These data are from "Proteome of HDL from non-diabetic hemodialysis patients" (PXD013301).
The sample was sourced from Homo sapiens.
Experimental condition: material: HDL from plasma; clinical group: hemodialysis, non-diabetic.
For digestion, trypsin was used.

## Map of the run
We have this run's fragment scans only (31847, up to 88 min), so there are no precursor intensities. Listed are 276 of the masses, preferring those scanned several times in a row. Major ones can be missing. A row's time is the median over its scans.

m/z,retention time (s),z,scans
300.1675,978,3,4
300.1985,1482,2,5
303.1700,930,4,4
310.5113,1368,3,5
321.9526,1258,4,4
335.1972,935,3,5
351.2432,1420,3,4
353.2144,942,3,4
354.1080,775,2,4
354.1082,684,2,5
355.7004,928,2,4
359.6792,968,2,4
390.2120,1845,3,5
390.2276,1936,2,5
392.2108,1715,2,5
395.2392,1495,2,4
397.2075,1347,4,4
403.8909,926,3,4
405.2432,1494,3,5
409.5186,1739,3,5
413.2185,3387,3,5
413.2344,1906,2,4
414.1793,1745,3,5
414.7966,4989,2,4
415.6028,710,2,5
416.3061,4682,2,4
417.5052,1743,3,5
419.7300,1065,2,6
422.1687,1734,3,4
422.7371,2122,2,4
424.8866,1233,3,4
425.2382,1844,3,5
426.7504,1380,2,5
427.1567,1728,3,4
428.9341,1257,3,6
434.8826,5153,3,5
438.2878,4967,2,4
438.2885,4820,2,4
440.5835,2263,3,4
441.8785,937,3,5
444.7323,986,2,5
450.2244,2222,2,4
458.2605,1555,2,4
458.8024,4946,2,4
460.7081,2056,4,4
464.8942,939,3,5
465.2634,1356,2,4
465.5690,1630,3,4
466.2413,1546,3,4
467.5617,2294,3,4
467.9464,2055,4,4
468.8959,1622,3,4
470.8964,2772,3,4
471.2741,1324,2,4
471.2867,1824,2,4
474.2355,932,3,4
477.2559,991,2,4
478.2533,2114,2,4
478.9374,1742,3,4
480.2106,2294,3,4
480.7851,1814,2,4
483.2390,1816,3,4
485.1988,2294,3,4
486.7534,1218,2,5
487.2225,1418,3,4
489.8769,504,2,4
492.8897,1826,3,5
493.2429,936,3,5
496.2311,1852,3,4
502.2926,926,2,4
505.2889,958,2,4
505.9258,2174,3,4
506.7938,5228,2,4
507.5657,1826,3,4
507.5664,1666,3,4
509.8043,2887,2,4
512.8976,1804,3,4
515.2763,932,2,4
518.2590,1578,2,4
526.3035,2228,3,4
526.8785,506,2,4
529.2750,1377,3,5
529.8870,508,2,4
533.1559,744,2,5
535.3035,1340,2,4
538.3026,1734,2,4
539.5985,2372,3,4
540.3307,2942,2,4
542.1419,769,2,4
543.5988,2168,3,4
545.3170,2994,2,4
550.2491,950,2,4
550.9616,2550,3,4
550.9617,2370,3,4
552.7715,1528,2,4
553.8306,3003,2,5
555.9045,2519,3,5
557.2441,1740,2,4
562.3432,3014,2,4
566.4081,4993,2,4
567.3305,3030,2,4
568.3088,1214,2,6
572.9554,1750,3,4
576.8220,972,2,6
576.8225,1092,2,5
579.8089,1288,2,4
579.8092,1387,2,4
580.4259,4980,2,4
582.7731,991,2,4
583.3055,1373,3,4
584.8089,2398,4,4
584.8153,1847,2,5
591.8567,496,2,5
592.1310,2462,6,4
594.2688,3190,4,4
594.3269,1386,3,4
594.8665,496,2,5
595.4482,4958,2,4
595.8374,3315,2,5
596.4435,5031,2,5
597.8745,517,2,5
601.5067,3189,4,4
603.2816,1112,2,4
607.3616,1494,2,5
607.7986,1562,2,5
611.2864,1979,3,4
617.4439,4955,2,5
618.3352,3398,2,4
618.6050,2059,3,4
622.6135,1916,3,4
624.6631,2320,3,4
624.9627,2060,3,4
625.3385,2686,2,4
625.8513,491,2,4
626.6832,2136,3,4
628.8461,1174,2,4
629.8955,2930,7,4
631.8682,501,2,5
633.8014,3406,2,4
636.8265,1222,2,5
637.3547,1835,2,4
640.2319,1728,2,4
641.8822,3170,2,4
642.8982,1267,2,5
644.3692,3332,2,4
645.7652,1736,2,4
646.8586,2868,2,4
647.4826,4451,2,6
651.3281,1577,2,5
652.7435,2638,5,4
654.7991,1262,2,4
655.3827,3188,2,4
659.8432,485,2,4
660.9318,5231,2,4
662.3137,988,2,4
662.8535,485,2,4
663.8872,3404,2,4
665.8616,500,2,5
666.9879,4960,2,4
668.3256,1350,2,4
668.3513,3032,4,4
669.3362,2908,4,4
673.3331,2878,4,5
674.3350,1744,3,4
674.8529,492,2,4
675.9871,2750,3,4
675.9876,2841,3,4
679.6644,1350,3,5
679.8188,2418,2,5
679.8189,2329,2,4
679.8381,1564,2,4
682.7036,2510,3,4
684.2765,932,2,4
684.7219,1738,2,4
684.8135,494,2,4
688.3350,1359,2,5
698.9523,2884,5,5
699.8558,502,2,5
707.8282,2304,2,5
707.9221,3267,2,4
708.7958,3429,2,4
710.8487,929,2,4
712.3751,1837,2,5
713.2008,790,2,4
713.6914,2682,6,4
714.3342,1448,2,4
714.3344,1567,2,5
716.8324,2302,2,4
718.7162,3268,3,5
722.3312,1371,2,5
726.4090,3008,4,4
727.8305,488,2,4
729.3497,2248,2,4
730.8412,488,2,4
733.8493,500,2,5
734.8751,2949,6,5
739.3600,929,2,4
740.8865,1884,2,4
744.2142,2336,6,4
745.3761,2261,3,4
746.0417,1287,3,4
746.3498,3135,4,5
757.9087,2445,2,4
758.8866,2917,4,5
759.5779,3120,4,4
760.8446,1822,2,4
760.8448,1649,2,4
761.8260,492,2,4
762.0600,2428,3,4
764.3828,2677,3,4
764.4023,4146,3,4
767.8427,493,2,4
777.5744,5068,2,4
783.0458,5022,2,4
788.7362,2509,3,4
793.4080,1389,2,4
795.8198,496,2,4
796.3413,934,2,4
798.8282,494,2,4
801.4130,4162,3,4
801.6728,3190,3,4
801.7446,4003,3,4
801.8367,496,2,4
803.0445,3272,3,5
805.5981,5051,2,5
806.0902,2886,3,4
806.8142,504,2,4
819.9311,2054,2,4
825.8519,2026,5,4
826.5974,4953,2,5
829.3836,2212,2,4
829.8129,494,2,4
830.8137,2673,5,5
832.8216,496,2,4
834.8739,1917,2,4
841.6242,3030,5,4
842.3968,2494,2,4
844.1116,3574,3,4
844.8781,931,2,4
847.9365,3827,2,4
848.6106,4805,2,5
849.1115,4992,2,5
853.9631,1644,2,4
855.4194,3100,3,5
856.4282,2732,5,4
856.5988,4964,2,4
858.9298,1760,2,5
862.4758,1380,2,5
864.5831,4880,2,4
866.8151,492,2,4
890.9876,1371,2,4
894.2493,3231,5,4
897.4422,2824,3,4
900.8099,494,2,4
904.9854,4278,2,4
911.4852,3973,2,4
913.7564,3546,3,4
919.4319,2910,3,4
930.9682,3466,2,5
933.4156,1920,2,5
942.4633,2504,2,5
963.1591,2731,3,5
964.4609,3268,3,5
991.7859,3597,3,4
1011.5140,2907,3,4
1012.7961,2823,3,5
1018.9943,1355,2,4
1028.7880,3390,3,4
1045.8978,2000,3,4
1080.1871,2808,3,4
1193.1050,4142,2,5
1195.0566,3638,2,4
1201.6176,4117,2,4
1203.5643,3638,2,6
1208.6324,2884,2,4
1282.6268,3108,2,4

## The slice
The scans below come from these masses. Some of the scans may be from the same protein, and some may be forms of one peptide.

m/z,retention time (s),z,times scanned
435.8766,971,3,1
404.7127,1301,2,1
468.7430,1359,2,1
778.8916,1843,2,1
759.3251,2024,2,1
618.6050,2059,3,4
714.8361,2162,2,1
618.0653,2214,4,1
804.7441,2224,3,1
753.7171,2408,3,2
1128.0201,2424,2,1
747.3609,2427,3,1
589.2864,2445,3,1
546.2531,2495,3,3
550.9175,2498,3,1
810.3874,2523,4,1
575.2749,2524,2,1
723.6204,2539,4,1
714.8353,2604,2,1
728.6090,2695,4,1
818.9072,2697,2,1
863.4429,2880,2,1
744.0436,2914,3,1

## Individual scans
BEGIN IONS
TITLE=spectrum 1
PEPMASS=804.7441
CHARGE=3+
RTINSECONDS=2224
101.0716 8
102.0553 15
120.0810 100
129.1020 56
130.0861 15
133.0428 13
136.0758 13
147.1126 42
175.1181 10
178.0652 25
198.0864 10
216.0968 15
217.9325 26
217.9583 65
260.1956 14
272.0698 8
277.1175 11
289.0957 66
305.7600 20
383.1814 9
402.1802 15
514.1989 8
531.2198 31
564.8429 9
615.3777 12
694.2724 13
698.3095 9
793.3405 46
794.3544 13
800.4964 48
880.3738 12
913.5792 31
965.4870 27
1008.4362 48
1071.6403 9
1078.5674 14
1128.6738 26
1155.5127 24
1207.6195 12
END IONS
Rank 1: DSGRDYVSQFEGSALGKQLNLK (confidence 0.99)
Assigned peaks: F immonium = 120.0810, y_1-H2O = 129.1020, b_9 = 1008.4362, y_7 = 800.4964, b_7 = 793.3405, y_1 = 147.1126, b_5 = 531.2198, y_8 = 913.5792, y_11 = 1128.6738, b_10 = 1155.5127, SQ internal = 216.0968, y_1-NH3 = 130.0861, E immonium = 102.0553, y_2 = 260.1956, b_6 = 694.2724, Y immonium = 136.0758, b_8 = 880.3738, y_5 = 615.3777, FE internal = 277.1175, SQ-H2O internal = 198.0864, y_10 = 1071.6403, y_11^2 = 564.8429, b_5-NH3 = 514.1989, Q immonium = 101.0716

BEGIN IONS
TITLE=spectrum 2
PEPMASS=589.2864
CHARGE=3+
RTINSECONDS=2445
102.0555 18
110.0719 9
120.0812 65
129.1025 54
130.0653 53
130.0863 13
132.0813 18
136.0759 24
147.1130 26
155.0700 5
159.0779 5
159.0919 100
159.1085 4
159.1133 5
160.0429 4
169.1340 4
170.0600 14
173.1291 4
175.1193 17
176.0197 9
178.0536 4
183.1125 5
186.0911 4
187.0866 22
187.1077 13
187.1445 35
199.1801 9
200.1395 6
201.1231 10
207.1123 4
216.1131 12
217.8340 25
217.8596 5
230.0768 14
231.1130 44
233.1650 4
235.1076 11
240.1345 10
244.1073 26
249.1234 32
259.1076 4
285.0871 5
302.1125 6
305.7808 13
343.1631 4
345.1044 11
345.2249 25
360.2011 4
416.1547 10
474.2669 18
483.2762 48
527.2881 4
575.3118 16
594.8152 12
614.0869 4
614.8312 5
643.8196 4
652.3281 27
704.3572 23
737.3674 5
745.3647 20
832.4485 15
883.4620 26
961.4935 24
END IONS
Rank 1: EFWDNLEKETEGLR (confidence 0.99)
Assigned peaks: W immonium = 159.0919, F immonium = 120.0812, a_2 = 249.1234, y_11^2 = 652.3281, y_3 = 345.2249, y_8 = 961.4935, y_6 = 704.3572, y_12^2 = 745.3647, y_4 = 474.2669, a_1 = 102.0555, y_1 = 175.1193, y_5 = 575.3118, y_7 = 832.4485, y_10^2 = 594.8152, WDN internal = 416.1547, DNL internal = 343.1631, b_2-H2O = 259.1076, y_11-NH3^2 = 643.8196

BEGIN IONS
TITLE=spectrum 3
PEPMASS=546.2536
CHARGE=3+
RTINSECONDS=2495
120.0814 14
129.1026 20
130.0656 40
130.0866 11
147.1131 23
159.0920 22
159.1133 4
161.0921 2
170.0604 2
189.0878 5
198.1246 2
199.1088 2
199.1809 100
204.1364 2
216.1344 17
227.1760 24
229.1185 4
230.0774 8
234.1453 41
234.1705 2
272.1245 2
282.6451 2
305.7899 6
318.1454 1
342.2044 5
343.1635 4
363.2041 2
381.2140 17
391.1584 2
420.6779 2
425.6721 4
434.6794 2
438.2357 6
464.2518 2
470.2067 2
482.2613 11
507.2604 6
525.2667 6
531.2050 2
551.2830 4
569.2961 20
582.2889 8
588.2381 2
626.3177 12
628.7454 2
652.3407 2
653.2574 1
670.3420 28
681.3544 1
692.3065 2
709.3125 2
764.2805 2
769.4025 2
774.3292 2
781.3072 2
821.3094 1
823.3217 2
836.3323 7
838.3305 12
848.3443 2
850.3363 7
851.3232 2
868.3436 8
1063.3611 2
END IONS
Rank 1: LLDNWDSVTSTFSK + an aluminium ion in place of three protons (+23.958 Da) (site open) (confidence 0.90)
Assigned peaks: a_2 = 199.1809, y_2 = 234.1453, y_6 = 670.3420, b_2 = 227.1760, y_1 = 147.1131, W immonium = 159.0920, y_5 = 569.2961, y_1-H2O = 129.1026, y_2-H2O = 216.1344, y_3 = 381.2140, F immonium = 120.0814, y_4 = 482.2613, y_1-NH3 = 130.0866, b_7 = 868.3436, DN internal = 230.0774, b_7-H2O = 850.3363, b_4-H2O = 438.2357, b_3 = 342.2044, TS internal = 189.0878, LDN internal = 343.1635, y_5-H2O = 551.2830, LD internal = 229.1185, TS-CO internal = 161.0921, b_6 = 781.3072, b_6-NH3 = 764.2805, y_3-H2O = 363.2041, y_4-H2O = 464.2518, b_7-NH3 = 851.3232

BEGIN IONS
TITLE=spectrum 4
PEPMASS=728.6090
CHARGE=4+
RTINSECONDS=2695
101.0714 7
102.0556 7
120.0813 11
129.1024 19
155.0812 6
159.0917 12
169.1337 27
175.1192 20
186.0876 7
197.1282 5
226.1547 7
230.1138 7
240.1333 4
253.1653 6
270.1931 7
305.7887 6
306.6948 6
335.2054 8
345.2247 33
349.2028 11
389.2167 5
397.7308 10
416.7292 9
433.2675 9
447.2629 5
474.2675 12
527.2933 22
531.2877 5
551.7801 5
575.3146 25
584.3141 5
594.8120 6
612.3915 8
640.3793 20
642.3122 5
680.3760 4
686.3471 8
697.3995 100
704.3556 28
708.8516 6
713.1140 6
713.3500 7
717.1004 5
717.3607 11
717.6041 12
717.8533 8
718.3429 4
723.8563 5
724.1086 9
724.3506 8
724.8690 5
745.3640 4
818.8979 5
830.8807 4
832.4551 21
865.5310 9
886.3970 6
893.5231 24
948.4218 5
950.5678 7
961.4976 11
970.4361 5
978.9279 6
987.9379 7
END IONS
Relative to scan 2, this peptide measures about 1145.57 Da heavier. The peaks in common include scan 2's y_1, y_3, y_4, y_5, y_6, y_7, y_8 and y_10^2.
Rank 1: LREQLGPVTQEFWDNLEKETEGLR with an aluminium ion in place of three protons (+23.958 Da); the site is not settled (confidence 0.90)
Assigned peaks: b_6 = 697.3995, y_3 = 345.2247, y_6 = 704.3556, PV-CO internal = 169.1337, y_5 = 575.3146, b_8 = 893.5231, b_4 = 527.2933, y_7 = 832.4551, y_1 = 175.1192, b_5 = 640.3793, y_4 = 474.2675, W immonium = 159.0917, F immonium = 120.0813, b_6^2 = 349.2028, y_8 = 961.4976, b_7^2 = 397.7308, a_8 = 865.5310, y_7^2 = 416.7292, parent-H2O^4 = 724.1086, parent-NH3^4 = 724.3506, y_6-H2O = 686.3471, TQ internal = 230.1138, E immonium = 102.0556, b_2 = 270.1931, Q immonium = 101.0714, b_2-NH3 = 253.1653, y_10^2 = 594.8120, GP internal = 155.0812, y_14-H2O^2 = 886.3970, PV internal = 197.1282, b_7-NH3^2 = 389.2167, b_8^2 = 447.2629, y_13^2 = 830.8807, b_6-NH3 = 680.3760

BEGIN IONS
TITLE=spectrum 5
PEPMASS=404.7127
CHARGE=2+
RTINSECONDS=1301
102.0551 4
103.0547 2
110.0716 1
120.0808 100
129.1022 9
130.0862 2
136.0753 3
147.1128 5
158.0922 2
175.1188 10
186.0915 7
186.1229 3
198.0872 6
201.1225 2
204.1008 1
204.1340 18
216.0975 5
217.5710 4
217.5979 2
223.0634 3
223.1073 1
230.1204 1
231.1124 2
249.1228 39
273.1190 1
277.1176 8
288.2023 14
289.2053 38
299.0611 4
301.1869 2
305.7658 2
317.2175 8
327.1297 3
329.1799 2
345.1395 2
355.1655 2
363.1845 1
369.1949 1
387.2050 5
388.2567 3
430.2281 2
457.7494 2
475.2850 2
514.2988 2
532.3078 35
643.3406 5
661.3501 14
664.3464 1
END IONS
Rank 1: FEGSALGK (confidence 0.99)
Assigned peaks: F immonium = 120.0808, a_2 = 249.1228, y_6 = 532.3078, y_2 = 204.1340, y_7 = 661.3501, y_1-H2O = 129.1022, y_3 = 317.2175, b_2 = 277.1176, GSA-H2O internal = 198.0872, y_1 = 147.1128, y_7-H2O = 643.3406, GSA internal = 216.0975, E immonium = 102.0551, y_2-H2O = 186.1229, y_4 = 388.2567, y_1-NH3 = 130.0862, EGSA internal = 345.1395, y_6-H2O = 514.2988, y_5 = 475.2850, GSAL internal = 329.1799

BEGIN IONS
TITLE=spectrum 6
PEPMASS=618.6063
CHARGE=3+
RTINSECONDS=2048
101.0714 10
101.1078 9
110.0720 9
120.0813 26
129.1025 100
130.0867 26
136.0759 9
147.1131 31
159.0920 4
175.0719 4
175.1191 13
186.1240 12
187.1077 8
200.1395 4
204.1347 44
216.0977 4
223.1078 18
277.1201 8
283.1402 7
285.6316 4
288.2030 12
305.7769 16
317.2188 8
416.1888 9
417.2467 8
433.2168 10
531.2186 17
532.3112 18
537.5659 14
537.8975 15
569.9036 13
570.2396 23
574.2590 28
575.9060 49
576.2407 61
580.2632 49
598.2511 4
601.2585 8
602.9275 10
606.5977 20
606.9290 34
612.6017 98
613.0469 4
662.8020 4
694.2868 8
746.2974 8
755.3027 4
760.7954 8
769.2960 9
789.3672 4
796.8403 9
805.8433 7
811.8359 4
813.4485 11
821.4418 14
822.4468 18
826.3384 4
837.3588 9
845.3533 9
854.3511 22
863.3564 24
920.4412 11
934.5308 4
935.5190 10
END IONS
Rank 1: DSGRDYVSQFEGSALGK + a potassium ion in place of a proton (+37.956 Da) (site open) (confidence 0.40)
Assigned peaks: y_1-H2O = 129.1025, parent-H2O^3 = 612.6017, y_16^3 = 580.2632, y_2 = 204.1347, y_1 = 147.1131, y_1-NH3 = 130.0867, F immonium = 120.0813, b_8-NH3 = 863.3564, b_16^2 = 854.3511, y_6 = 532.3112, b_5 = 531.2186, y_2-H2O = 186.1240, Q immonium = 101.0714, b_14^2 = 769.2960, Y immonium = 136.0759, b_16-H2O^2 = 845.3533, K immonium = 101.1078, b_4 = 416.1888, y_3 = 317.2188, b_6 = 694.2868, b_14-NH3^2 = 760.7954, y_2-NH3 = 187.1077, a_2 = 175.0719, GSA internal = 216.0977

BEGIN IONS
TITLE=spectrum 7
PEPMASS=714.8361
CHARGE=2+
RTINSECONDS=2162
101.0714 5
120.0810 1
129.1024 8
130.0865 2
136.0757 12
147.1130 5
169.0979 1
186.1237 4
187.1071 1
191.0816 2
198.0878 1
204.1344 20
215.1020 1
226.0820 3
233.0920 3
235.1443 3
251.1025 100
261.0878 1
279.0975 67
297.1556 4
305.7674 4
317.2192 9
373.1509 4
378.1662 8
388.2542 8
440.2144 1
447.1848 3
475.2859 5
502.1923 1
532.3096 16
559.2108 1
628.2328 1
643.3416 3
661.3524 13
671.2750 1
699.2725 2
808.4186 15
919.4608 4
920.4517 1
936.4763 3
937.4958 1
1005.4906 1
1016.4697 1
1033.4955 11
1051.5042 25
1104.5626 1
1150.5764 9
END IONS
Relative to scan 5, this peptide measures about 620.25 Da heavier. The peaks in common include that scan's y_1, y_2, y_3, y_4, y_5, y_6 and y_7.
Rank 1: DYVS(+27.99)QFEGSALGK (confidence 0.90)
Assigned peaks: a_2 = 251.1025, b_2 = 279.0975, y_10 = 1051.5042, y_2 = 204.1344, y_6 = 532.3096, y_8 = 808.4186, y_7 = 661.3524, Y immonium = 136.0757, y_10-H2O = 1033.4955, y_11 = 1150.5764, y_3 = 317.2192, b_3 = 378.1662, y_1-H2O = 129.1024, y_4 = 388.2542, Q immonium = 101.0714, y_1 = 147.1130, y_5 = 475.2859, y_9-NH3 = 919.4608, y_2-H2O = 186.1237, y_9 = 936.4763, y_7-H2O = 643.3416, y_1-NH3 = 130.0865, y_2-NH3 = 187.1071, VS(+27.99) internal = 215.1020, F immonium = 120.0810, b_2-H2O = 261.0878

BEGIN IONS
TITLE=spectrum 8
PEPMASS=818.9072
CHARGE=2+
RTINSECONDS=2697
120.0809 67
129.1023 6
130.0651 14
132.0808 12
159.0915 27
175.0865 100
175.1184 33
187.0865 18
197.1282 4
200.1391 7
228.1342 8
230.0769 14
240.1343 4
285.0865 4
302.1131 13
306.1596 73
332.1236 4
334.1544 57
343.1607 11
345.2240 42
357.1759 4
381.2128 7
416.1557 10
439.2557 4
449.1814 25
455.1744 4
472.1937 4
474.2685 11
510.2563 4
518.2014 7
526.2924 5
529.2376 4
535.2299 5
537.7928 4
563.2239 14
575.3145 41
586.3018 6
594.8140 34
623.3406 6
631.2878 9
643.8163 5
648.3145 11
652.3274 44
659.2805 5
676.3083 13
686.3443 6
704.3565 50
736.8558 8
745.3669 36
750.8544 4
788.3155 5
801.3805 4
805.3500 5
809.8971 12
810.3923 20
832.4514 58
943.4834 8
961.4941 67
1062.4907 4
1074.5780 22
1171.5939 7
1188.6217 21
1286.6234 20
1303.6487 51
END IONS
Compared with scan 2, this peptide measures about 129.04 Da lighter. Shared peaks include scan 2's y_4, y_5, y_6, y_7, y_8, y_10^2, y_11^2 and y_12^2.
Rank 1: FWDNLEKETEGLR (confidence 0.90)
Assigned peaks: a_2 = 306.1596, y_8 = 961.4941, F immonium = 120.0809, y_7 = 832.4514, b_2 = 334.1544, y_11 = 1303.6487, y_6 = 704.3565, y_11^2 = 652.3274, y_3 = 345.2240, y_5 = 575.3145, y_12^2 = 745.3669, y_10^2 = 594.8140, y_1 = 175.1184, W immonium = 159.0915, b_3 = 449.1814, y_9 = 1074.5780, y_10 = 1188.6217, parent-NH3^2 = 810.3923, y_11-NH3 = 1286.6234, b_4 = 563.2239, DN internal = 230.0769, b_5 = 676.3083, WD internal = 302.1131, parent-H2O^2 = 809.8971, a_5 = 648.3145, DNL internal = 343.1607, y_4 = 474.2685, WDN internal = 416.1557, y_12-NH3^2 = 736.8558, NL internal = 228.1342, y_8-H2O = 943.4834, y_10-NH3 = 1171.5939, NL-CO internal = 200.1391, y_6-H2O = 686.3443, y_10-NH3^2 = 586.3018, y_11-NH3^2 = 643.8163, b_6 = 805.3500, b_5-NH3 = 659.2805, a_4 = 535.2299, b_8 = 1062.4907, y_9^2 = 537.7928, WDNL internal = 529.2376, NLE internal = 357.1759

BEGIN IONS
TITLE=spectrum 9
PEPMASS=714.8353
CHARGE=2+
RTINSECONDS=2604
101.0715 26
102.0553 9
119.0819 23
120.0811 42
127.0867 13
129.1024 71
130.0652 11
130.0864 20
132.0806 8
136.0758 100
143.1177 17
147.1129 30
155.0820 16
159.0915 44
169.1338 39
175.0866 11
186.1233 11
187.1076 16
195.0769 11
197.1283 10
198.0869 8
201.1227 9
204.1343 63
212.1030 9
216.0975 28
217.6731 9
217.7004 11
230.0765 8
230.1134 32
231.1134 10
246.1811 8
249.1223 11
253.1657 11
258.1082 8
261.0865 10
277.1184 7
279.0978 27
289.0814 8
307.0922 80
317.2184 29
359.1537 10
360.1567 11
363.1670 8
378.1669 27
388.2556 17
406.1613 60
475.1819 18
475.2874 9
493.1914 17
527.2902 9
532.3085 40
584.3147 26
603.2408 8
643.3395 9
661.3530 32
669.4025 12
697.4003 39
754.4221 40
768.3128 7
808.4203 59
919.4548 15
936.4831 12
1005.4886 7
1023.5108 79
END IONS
The same precursor as scan 7, but 7 min later. A modification may sit on another residue here, which would move the fragments between the two sites. Recurring here: that scan's y_2, y_3, y_4, y_5, y_6, y_7, y_8 and y_9.
Rank 1: (+27.99)-DYVSQFEGSALGK (confidence 0.90)
Assigned peaks: Y immonium = 136.0758, b_2 = 307.0922, y_10 = 1023.5108, y_1-H2O = 129.1024, y_2 = 204.1343, b_3 = 406.1613, y_8 = 808.4203, F immonium = 120.0811, y_6 = 532.3085, y_7 = 661.3530, y_1 = 147.1129, y_3 = 317.2184, SQ internal = 216.0975, a_2 = 279.0978, a_3 = 378.1669, Q immonium = 101.0715, y_1-NH3 = 130.0864, b_4-H2O = 475.1819, b_4 = 493.1914, y_4 = 388.2556, y_2-NH3 = 187.1076, y_9-NH3 = 919.4548, y_9 = 936.4831, y_2-H2O = 186.1233, FE-CO internal = 249.1223, y_5 = 475.2874, E immonium = 102.0553, y_7-H2O = 643.3395, b_2-H2O = 289.0814, SQF internal = 363.1670, b_5-H2O = 603.2408, SQ-H2O internal = 198.0869, FE internal = 277.1184, b_6 = 768.3128

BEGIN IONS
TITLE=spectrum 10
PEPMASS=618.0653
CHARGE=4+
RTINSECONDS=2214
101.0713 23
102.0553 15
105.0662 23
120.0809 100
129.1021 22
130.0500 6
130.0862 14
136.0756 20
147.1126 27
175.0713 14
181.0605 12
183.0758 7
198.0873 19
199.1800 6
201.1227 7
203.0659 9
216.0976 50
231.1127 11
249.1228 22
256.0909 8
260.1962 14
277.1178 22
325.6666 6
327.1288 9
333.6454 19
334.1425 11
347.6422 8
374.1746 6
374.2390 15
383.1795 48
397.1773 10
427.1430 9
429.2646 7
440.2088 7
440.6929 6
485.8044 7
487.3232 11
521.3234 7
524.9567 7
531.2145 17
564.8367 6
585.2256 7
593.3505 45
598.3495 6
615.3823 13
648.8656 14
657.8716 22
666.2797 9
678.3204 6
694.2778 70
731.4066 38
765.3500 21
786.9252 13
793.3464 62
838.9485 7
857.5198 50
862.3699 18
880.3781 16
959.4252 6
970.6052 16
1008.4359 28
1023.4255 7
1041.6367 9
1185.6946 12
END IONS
Relative to scan 1, this peptide measures about 57.02 Da heavier. Shared peaks include scan 1's b_5, b_6, b_7, b_8, b_9, y_1, y_2 and y_5. Moved by the same mass, divided by the ion's charge: scan 1's y_7 to 857.5198, y_8 to 970.6052, y_11 to 1185.6946, y_11^2 to 593.3505.
Rank 1: DSGRDYVSQFEGSALGK(+57.02)QLNLK (confidence 0.75)
Assigned peaks: F immonium = 120.0809, b_6 = 694.2778, b_7 = 793.3464, SQ internal = 216.0976, y_7 = 857.5198, y_11^2 = 593.3505, y_13^2 = 731.4066, b_9 = 1008.4359, y_1 = 147.1126, Q immonium = 101.0713, y_12^2 = 657.8716, FE-CO internal = 249.1228, FE internal = 277.1178, y_1-H2O = 129.1021, a_7 = 765.3500, Y immonium = 136.0756, SQ-H2O internal = 198.0873, b_8-H2O = 862.3699, b_5 = 531.2145, b_8 = 880.3781, y_8 = 970.6052, E immonium = 102.0553, y_3 = 374.2390, y_12-H2O^2 = 648.8656, y_1-NH3 = 130.0862, y_2 = 260.1962, a_2 = 175.0713, y_14-NH3^2 = 786.9252, y_5 = 615.3823, y_11 = 1185.6946, y_4 = 487.3232, b_7^2 = 397.1773, y_9 = 1041.6367, a_6 = 666.2797, b_2 = 203.0659, b_6^2 = 347.6422, y_15^2 = 838.9485, y_7^2 = 429.2646, y_9^2 = 521.3234, y_8^2 = 485.8044, y_10^2 = 564.8367, y_5-NH3 = 598.3495, b_8^2 = 440.6929

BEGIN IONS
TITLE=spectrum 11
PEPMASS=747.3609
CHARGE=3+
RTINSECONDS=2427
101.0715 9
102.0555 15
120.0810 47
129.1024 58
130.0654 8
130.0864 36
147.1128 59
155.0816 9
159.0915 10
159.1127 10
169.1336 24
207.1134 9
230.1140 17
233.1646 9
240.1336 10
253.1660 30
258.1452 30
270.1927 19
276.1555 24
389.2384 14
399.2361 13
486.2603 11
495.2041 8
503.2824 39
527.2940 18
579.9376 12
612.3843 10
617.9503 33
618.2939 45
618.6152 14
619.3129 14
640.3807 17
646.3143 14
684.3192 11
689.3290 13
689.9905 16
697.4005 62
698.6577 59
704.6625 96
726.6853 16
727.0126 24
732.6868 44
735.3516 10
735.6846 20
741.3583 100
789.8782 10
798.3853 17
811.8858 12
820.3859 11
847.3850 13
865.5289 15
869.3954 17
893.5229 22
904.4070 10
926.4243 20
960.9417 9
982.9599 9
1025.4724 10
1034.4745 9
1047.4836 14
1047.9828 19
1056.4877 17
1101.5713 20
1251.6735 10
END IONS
Rank 1: not identified

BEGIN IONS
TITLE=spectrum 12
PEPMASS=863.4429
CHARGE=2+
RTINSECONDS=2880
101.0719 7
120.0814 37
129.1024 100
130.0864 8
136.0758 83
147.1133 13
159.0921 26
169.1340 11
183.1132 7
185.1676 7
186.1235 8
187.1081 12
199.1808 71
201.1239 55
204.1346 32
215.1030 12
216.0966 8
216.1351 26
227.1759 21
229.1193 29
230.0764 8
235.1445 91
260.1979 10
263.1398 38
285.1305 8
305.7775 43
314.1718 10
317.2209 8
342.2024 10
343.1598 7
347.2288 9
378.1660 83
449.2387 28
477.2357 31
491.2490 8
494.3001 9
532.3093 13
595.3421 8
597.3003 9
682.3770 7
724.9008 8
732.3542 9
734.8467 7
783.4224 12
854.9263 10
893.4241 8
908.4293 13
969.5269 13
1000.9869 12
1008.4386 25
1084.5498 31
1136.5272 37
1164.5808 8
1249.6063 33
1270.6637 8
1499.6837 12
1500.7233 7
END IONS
Rank 1: LLDNWDSVTSTFSKL (confidence 0.98)
Assigned peaks: a_2 = 199.1808, F immonium = 120.0814, y_10 = 1084.5498, W immonium = 159.0921, b_2 = 227.1759, y_9 = 969.5269, y_7 = 783.4224, y_13 = 1499.6837, y_2 = 260.1979, b_3 = 342.2024, parent-NH3^2 = 854.9263, y_3 = 347.2288, y_4 = 494.3001, y_5 = 595.3421, y_6 = 682.3770, LDN internal = 343.1598

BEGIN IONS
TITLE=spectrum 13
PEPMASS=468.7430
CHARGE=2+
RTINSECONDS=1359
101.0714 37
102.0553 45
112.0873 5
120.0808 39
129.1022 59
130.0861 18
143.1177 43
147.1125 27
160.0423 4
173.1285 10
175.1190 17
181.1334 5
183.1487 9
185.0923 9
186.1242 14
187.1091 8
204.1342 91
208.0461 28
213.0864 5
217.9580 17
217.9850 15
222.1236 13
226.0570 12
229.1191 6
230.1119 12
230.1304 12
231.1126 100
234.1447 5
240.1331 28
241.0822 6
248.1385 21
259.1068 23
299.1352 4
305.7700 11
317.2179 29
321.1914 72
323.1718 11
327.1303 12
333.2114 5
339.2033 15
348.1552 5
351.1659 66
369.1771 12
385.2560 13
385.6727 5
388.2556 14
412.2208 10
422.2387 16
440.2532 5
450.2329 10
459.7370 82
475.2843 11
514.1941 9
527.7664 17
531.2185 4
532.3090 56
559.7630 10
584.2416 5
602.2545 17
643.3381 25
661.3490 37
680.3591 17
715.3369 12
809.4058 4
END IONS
Compared with scan 5, the neutral mass is about 128.06 Da heavier. The peaks in common include scan 5's y_1, y_2, y_3, y_4, y_5, y_6 and y_7.
Rank 1: QFEGSALGK (confidence 0.99)
Assigned peaks: y_2 = 204.1342, parent-H2O^2 = 459.7370, y_1-H2O = 129.1022, y_6 = 532.3090, E immonium = 102.0553, F immonium = 120.0808, a_1 = 101.0714, y_7 = 661.3490, y_3 = 317.2179, y_1 = 147.1125, y_7-H2O = 643.3381, b_2-NH3 = 259.1068, a_2 = 248.1385, y_1-NH3 = 130.0861, b_6-H2O = 602.2545, y_2-H2O = 186.1242, y_4 = 388.2556, b_7-H2O = 715.3369, y_5 = 475.2843, y_2-NH3 = 187.1091, b_5-H2O = 531.2185

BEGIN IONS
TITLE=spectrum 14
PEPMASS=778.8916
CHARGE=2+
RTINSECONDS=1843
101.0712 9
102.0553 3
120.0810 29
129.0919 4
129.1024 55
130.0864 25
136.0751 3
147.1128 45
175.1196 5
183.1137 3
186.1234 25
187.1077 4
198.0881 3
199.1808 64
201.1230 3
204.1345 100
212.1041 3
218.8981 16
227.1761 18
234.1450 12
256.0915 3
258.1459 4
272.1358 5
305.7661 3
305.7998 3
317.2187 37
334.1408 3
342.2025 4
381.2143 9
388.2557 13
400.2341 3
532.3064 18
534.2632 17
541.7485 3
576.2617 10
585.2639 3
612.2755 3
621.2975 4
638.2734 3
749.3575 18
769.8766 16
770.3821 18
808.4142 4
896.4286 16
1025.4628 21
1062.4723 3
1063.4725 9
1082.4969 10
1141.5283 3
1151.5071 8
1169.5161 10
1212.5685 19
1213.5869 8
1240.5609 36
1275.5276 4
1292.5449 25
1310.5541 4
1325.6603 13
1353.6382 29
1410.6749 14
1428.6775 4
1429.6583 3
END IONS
Against scan 13, the neutral mass is about 620.30 Da heavier. The peaks in common include that scan's y_1, y_2, y_3, y_4 and y_6.
Rank 1: RDYVSQFEGSALGK (confidence 0.99)
Assigned peaks: y_2 = 204.1345, y_1-H2O = 129.1024, y_1 = 147.1128, y_3 = 317.2187, b_11 = 1240.5609, b_12 = 1353.6382, F immonium = 120.0810, y_2-H2O = 186.1234, y_1-NH3 = 130.0864, b_8 = 1025.4628, a_11 = 1212.5685, b_6 = 749.3575, y_6 = 532.3064, parent-NH3^2 = 770.3821, b_4 = 534.2632, b_7 = 896.4286, parent-H2O^2 = 769.8766, b_13 = 1410.6749, y_4 = 388.2557, b_9 = 1082.4969, b_10-H2O^2 = 576.2617, b_10 = 1169.5161, Q immonium = 101.0712, b_10-H2O = 1151.5071, b_2 = 272.1358, y_2-NH3 = 187.1077, y_8 = 808.4142, b_5 = 621.2975, b_9^2 = 541.7485, a_10 = 1141.5283, b_11-NH3^2 = 612.2755, b_10^2 = 585.2639, E immonium = 102.0553, Y immonium = 136.0751, FEG internal = 334.1408

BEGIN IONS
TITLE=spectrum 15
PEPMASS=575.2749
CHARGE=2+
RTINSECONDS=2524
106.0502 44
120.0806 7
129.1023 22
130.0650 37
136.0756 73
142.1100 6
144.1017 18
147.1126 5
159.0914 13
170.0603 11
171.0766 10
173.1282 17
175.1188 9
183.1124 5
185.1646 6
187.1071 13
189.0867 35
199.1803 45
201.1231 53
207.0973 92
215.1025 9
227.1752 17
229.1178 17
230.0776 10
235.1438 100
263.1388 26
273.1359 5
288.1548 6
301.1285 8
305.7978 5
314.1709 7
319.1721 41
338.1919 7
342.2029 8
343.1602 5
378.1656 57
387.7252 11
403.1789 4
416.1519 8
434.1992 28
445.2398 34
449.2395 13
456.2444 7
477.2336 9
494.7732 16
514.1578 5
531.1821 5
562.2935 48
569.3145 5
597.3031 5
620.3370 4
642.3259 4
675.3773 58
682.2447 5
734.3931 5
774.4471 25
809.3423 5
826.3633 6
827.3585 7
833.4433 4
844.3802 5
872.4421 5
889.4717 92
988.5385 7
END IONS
Rank 1: LLDNWDSVTS (confidence 0.99)
Assigned peaks: y_2 = 207.0973, a_2 = 199.1803, y_1 = 106.0502, y_2-H2O = 189.0867, b_2 = 227.1752, W immonium = 159.0914, b_3 = 342.2029, b_7-NH3 = 827.3585, b_4 = 456.2444, b_7-H2O = 826.3633, y_3-H2O = 288.1548, LDN internal = 343.1602, DNWD internal = 531.1821, b_7 = 844.3802, DSVT internal = 403.1789, b_5 = 642.3259

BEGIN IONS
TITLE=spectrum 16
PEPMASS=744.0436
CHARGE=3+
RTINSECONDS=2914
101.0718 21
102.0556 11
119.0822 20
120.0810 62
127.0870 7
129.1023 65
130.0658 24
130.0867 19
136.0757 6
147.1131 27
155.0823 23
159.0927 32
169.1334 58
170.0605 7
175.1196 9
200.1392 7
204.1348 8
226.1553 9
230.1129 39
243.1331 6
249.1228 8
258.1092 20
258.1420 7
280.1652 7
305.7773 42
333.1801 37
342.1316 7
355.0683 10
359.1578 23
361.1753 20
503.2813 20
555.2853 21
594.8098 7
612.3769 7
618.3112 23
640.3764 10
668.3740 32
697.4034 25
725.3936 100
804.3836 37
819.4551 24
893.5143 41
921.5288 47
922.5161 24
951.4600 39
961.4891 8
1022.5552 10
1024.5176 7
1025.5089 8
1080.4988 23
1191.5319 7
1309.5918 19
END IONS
Rank 1: (+27.99)-LREQLGPVTQEFWDNLEK (confidence 0.70)
Assigned peaks: b_6 = 725.3936, y_1-H2O = 129.1023, F immonium = 120.0810, b_8 = 921.5288, a_8 = 893.5143, TQ internal = 230.1129, y_7 = 951.4600, y_6 = 804.3836, W immonium = 159.0927, b_5 = 668.3740, y_1 = 147.1131, a_6 = 697.4034, y_2-NH3^2 = 130.0658, GP internal = 155.0823, y_5 = 618.3112, y_8 = 1080.4988, TQE internal = 359.1578, b_4 = 555.2853, Q immonium = 101.0718, EQ internal = 258.1092, y_4 = 503.2813, y_10 = 1309.5918, y_1-NH3 = 130.0867, E immonium = 102.0556, a_5 = 640.3764, b_9 = 1022.5552, y_2-H2O = 258.1420, GP-CO internal = 127.0870, y_9-NH3 = 1191.5319, LE internal = 243.1331

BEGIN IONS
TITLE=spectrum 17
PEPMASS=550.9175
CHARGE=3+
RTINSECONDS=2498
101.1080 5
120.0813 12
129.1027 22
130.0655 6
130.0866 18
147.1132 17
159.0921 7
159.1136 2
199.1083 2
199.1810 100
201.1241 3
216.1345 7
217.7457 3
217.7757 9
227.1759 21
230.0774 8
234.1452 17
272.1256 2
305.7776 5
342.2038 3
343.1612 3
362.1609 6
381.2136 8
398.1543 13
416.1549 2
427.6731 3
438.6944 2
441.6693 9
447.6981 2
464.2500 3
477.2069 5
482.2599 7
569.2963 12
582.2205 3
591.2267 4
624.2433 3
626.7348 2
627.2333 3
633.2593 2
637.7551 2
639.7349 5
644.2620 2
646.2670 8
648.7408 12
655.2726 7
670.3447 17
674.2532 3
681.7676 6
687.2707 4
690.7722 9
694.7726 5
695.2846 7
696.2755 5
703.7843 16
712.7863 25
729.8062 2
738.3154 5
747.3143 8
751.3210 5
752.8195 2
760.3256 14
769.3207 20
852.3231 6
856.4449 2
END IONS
Compared with scan 3, this peptide measures about 13.99 Da heavier. The peaks in common include that scan's b_2, b_3, y_1, y_2, y_3, y_4, y_5 and y_6.
Rank 1: LLDNWDSVTSTFSK + a potassium ion in place of a proton (+37.956 Da) (site open) (confidence 0.90)
Assigned peaks: a_2 = 199.1810, y_12^2 = 712.7863, y_1-H2O = 129.1027, b_2 = 227.1759, y_13^2 = 769.3207, y_1-NH3 = 130.0866, y_2 = 234.1452, y_1 = 147.1132, y_6 = 670.3447, y_12-H2O^2 = 703.7843, y_13-H2O^2 = 760.3256, y_5 = 569.2963, F immonium = 120.0813, y_3 = 381.2136, DN internal = 230.0774, y_11-H2O^2 = 646.2670, W immonium = 159.0921, y_11^2 = 655.2726, y_2-H2O = 216.1345, y_4 = 482.2599, K immonium = 101.1080, LDN internal = 343.1612, y_4-H2O = 464.2500, b_3 = 342.2038, VT internal = 201.1241, DNW internal = 416.1549, y_8 = 856.4449

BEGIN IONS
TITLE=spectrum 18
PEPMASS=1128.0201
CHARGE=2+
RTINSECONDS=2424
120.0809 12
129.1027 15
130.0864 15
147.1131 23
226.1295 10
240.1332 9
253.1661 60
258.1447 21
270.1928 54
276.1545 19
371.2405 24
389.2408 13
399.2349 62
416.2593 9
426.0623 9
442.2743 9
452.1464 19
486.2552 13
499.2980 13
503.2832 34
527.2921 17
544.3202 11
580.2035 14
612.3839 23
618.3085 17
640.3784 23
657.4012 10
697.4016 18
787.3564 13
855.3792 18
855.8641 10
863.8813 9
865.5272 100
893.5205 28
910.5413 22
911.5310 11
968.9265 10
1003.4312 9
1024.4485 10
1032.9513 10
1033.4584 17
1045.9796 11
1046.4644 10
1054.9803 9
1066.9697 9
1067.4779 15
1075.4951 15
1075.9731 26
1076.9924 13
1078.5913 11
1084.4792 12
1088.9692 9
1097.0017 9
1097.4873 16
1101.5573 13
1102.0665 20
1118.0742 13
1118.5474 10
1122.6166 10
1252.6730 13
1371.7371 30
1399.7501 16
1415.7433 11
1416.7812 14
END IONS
Against scan 4, this peptide measures about 656.38 Da lighter. Recurring here: scan 4's b_2, b_4, b_5, b_6 and b_8.
Rank 1: LREQLGPVTQEFWDNLEK + an iron(III) ion in place of three protons (+52.911 Da) (site open) (confidence 0.90)
Assigned peaks: a_8 = 865.5272, b_3 = 399.2349, b_2-NH3 = 253.1661, b_2 = 270.1928, y_4 = 503.2832, b_8 = 893.5205, a_3 = 371.2405, b_5 = 640.3784, y_1 = 147.1131, a_5 = 612.3839, y_2-H2O = 258.1447, y_2 = 276.1545, b_6 = 697.4016, y_5 = 618.3085, b_4 = 527.2921, y_1-H2O = 129.1027, y_1-NH3 = 130.0864, y_3 = 389.2408, a_4 = 499.2980, y_4-NH3 = 486.2552, y_6-NH3 = 787.3564, F immonium = 120.0809, b_10 = 1122.6166, b_17-NH3^2 = 1046.4644, y_14-H2O^2 = 855.8641, b_17^2 = 1054.9803

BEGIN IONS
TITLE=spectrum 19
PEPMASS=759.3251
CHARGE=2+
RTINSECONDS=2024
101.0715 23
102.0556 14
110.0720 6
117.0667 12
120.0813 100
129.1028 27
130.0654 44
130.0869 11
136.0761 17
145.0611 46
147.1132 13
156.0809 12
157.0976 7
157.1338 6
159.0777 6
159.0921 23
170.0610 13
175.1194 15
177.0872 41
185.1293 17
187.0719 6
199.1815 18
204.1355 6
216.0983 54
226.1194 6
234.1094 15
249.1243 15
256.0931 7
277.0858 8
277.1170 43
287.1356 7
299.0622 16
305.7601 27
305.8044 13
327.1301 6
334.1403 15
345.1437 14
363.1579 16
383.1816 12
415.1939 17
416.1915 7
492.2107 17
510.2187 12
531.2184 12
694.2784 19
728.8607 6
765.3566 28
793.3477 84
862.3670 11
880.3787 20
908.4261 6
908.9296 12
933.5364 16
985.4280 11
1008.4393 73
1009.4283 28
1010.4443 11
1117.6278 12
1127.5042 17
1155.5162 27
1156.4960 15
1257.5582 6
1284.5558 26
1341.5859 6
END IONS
Against scan 1, the neutral mass is about 894.57 Da lighter. Shared peaks include scan 1's b_5, b_6, b_7, b_8, b_9 and b_10.
Rank 1: DSGRDYVSQFEGSA (confidence 0.90)
Assigned peaks: F immonium = 120.0813, b_7 = 793.3477, b_9 = 1008.4393, y_3-H2O = 216.0983, SG internal = 145.0611, FE internal = 277.1170, y_2 = 177.0872, a_7 = 765.3566, b_10 = 1155.5162, b_11 = 1284.5558, Q immonium = 101.0715, b_8 = 880.3787, b_6 = 694.2784, Y immonium = 136.0761, y_5-H2O = 492.2107, y_4 = 363.1579, y_3 = 234.1094, FE-CO internal = 249.1243, FEG internal = 334.1403, y_4-H2O = 345.1437, E immonium = 102.0556, y_5 = 510.2187, SG-CO internal = 117.0667, b_5 = 531.2184, b_8-H2O = 862.3670, b_4 = 416.1915, y_2-H2O = 159.0777, b_12 = 1341.5859, EG internal = 187.0719

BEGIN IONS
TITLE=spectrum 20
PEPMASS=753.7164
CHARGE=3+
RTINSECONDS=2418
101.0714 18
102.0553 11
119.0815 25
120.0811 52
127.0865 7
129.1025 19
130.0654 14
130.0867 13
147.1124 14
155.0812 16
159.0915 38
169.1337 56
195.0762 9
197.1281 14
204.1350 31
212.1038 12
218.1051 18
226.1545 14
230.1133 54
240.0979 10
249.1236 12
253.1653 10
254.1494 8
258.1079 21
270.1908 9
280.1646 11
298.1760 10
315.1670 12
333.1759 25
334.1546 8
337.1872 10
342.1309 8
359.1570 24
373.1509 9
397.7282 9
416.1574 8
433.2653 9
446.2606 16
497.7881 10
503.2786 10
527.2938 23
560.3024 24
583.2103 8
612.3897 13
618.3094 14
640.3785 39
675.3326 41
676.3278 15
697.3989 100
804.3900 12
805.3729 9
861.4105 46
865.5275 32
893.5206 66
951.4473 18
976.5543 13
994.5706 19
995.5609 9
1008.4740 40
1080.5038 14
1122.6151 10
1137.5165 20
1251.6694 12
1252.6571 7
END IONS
Compared with scan 18, the neutral mass is about 4.10 Da heavier. Shared peaks include that scan's b_2, b_4, b_5, b_6, b_8, b_10 and y_1.
Rank 1: LREQLGPVTQEFWDNLE(+57.02)K (confidence 0.75)
Assigned peaks: b_6 = 697.3989, b_8 = 893.5206, PV-CO internal = 169.1337, TQ internal = 230.1133, F immonium = 120.0811, y_6 = 861.4105, y_5 = 675.3326, y_7 = 1008.4740, b_5 = 640.3785, W immonium = 159.0915, a_8 = 865.5275, y_2 = 333.1759, TQE internal = 359.1570, y_4 = 560.3024, b_4 = 527.2938, EQ internal = 258.1079, y_8 = 1137.5165, b_9 = 994.5706, y_1-H2O = 129.1025, Q immonium = 101.0714, y_3 = 446.2606, GP internal = 155.0812, PV internal = 197.1281, y_1 = 147.1124, y_1-NH3 = 130.0867, b_9-H2O = 976.5543, y_2-H2O = 315.1670, b_11 = 1251.6694, TQ-H2O internal = 212.1038, PVT-H2O internal = 280.1646, E immonium = 102.0553, EQ-H2O internal = 240.0979, b_9^2 = 497.7881, PVT internal = 298.1760, b_2-NH3 = 253.1653, b_10 = 1122.6151, b_7^2 = 397.7282, b_2 = 270.1908, WDN internal = 416.1574, GPV internal = 254.1494, FW internal = 334.1546, b_2-NH3^2 = 127.0865

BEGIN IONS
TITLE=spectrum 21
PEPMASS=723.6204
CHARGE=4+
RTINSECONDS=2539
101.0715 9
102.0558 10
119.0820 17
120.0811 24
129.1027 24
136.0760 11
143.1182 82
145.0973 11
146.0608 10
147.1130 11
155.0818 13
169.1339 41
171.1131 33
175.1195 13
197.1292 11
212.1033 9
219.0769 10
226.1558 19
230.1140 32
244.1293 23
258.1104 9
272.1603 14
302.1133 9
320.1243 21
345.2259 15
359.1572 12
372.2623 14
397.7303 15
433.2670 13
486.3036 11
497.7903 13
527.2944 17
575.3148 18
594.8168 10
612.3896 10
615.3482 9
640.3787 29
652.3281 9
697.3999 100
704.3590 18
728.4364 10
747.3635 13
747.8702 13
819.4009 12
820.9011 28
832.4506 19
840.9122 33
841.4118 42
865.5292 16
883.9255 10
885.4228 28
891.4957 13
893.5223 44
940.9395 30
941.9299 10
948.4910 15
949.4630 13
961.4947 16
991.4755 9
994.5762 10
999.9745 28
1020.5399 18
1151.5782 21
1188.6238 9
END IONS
Relative to scan 4, the neutral mass is about 19.95 Da lighter. Shared peaks include scan 4's b_8, y_1, y_3, y_5, y_6, y_7, y_8 and y_10^2. Moved by the same mass, divided by the ion's charge: scan 4's y_13^2 to 820.9011.
Rank 1: LREQLGPVTQEFW(+3.99)DNLEKETEGLR (confidence 0.90)
Assigned peaks: b_6 = 697.3999, LG-CO internal = 143.1182, b_8 = 893.5223, PV-CO internal = 169.1339, LG internal = 171.1131, TQ internal = 230.1140, y_15-NH3^2 = 940.9395, b_5 = 640.3787, y_14^2 = 885.4228, y_16^2 = 999.9745, y_13^2 = 820.9011, F immonium = 120.0811, y_7 = 832.4506, y_5 = 575.3148, y_6 = 704.3590, b_4 = 527.2944, y_8 = 961.4947, a_8 = 865.5292, y_3 = 345.2259, b_7^2 = 397.7303, y_12^2 13C = 747.8702, y_1 = 175.1195, b_9^2 = 497.7903, GP internal = 155.0818, y_12^2 = 747.3635, TQE internal = 359.1572, PV internal = 197.1292, E immonium = 102.0558, b_9 = 994.5762, y_10^2 = 594.8168, TQ-H2O internal = 212.1033, y_10 = 1188.6238, EQ internal = 258.1104, y_11^2 = 652.3281, Q immonium = 101.0715

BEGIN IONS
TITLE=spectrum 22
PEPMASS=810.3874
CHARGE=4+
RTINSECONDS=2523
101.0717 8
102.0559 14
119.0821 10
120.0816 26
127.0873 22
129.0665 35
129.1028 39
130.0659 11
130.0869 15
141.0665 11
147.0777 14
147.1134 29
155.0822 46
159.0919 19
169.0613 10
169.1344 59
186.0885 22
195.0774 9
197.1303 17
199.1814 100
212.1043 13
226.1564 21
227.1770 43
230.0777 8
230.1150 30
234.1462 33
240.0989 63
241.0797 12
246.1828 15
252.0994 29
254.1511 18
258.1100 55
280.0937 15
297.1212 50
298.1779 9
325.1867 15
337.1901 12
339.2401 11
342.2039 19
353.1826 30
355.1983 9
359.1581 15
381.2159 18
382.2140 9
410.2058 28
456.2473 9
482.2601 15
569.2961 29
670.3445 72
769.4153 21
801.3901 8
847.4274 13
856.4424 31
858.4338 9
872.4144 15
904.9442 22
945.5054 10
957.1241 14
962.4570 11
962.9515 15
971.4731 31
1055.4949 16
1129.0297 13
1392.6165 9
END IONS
Rank 1: EQLGPVTQEFWDN(+0.98)LEKETEGLRQEM(+15.99)SK (confidence 0.85)
Assigned peaks: b_2-H2O = 240.0989, b_2 = 258.1100, y_1-H2O = 129.1028, y_2 = 234.1462, b_3-H2O = 353.1826, a_2 = 230.1150, y_1 = 147.1134, b_4-H2O = 410.2058, F immonium = 120.0816, y_15^2 = 904.9442, W immonium = 159.0919, GPV internal = 254.1511, y_17^2 = 1055.4949, y_21^3 = 872.4144, y_1-NH3 = 130.0869, TQE internal = 359.1581, y_16^2 13C = 962.9515, a_1 = 102.0559, y_14^2 = 847.4274, y_18^2 = 1129.0297, y_16^2 = 962.4570, PVT internal = 298.1779, GPVT internal = 355.1983, Q immonium = 101.0717

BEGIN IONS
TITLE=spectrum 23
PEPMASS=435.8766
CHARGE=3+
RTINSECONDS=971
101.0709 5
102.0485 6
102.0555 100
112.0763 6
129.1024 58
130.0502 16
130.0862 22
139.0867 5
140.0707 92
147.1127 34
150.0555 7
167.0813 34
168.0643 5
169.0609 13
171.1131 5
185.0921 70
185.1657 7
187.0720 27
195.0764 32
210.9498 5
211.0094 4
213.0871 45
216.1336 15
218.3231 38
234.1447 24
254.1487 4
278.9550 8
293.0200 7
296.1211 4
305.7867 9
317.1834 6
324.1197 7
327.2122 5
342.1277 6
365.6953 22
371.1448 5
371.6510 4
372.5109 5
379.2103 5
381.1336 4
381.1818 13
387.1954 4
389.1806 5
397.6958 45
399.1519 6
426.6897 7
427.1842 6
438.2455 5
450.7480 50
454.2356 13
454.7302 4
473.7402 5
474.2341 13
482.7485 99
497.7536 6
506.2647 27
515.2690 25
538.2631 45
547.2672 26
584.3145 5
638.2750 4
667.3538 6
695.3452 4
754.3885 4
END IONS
Rank 1: ET(-18.01)EGLRQEM(+15.99)SK (confidence 0.55); E(-18.01)TEGLRQEM(+15.99)SK (confidence 0.25); ETE(-18.01)GLRQEM(+15.99)SK (confidence 0.10)
Assigned peaks for the first candidate: a_1 = 102.0555, y_8^2 = 482.7485, a_2 = 185.0921, y_1-H2O = 129.1024, y_8-CH4SO^2 = 450.7480, b_2 = 213.0871, y_6^2 = 397.6958, y_9-H2O^2 = 538.2631, y_1 = 147.1127, b_2-H2O = 195.0764, EG internal = 187.0720, y_9^2 = 547.2672, y_9-CH4SO^2 = 515.2690, y_2 = 234.1447, y_1-NH3 = 130.0862, y_6-CH4SO^2 = 365.6953, y_2-H2O = 216.1336, EG-H2O internal = 169.0609, y_3 = 381.1818, y_7^2 = 454.2356, y_8-NH3^2 = 474.2341, b_3-H2O = 324.1197, y_3-CH4SO = 317.1834, b_4 = 399.1519, b_3 = 342.1277, GLR internal = 327.2122, Q immonium = 101.0709, y_8-H2O^2 = 473.7402, GL internal = 171.1131, y_6-NH3^2 = 389.1806, y_5 = 638.2750, b_4-H2O = 381.1336

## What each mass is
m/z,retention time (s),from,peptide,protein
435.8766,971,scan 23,ET(-18.01)EGLRQEM(+15.99)SK (site uncertain),APOA1
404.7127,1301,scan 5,FEGSALGK,APOA1
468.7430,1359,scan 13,QFEGSALGK,APOA1
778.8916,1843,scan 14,RDYVSQFEGSALGK,APOA1
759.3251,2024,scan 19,DSGRDYVSQFEGSA,APOA1
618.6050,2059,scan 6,"DSGRDYVSQFEGSALGK plus a potassium ion in place of a proton (+37.956 Da), site not determined (only a guess)","APOA1, if the peptide is right"
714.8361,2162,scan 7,DYVS(+27.99)QFEGSALGK,APOA1
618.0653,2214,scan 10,DSGRDYVSQFEGSALGK(+57.02)QLNLK (uncertain),"APOA1, if the peptide is right"
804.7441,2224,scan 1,DSGRDYVSQFEGSALGKQLNLK,APOA1
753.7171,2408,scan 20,LREQLGPVTQEFWDNLE(+57.02)K (uncertain),"APOA1, if the peptide is right"
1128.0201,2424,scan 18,"LREQLGPVTQEFWDNLEK, carrying an iron(III) ion in place of three protons (+52.911 Da) at an undetermined site",APOA1
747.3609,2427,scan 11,unlabelled,-
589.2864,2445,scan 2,EFWDNLEKETEGLR,APOA1
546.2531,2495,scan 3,"LLDNWDSVTSTFSK plus an aluminium ion in place of three protons (+23.958 Da), site not determined",APOA1
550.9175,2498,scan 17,"LLDNWDSVTSTFSK and a potassium ion in place of a proton (+37.956 Da), position not fixed by the fragments",APOA1
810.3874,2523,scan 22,EQLGPVTQEFWDN(+0.98)LEKETEGLRQEM(+15.99)SK,APOA1
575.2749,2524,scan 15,LLDNWDSVTS,APOA1
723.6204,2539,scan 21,LREQLGPVTQEFW(+3.99)DNLEKETEGLR,APOA1
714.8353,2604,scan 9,(+27.99)-DYVSQFEGSALGK,APOA1
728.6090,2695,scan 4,LREQLGPVTQEFWDNLEKETEGLR with an aluminium ion in place of three protons (+23.958 Da) (unlocalised),APOA1
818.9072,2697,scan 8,FWDNLEKETEGLR,APOA1
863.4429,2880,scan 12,LLDNWDSVTSTFSKL,APOA1
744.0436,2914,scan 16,(+27.99)-LREQLGPVTQEFWDNLEK (uncertain),"APOA1, if the peptide is right"

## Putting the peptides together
- Scans 1, 2, 3, 4, 5, 7, 8, 9, 12, 13, 14, 15, 17, 18, 19, 21, 22 and 23: 15 peptides of Apolipoprotein A-I (APOA1, P02647). These scans cover residues 48-112 of its 267 residues. Scans 6, 10, 16 and 20 may belong here too.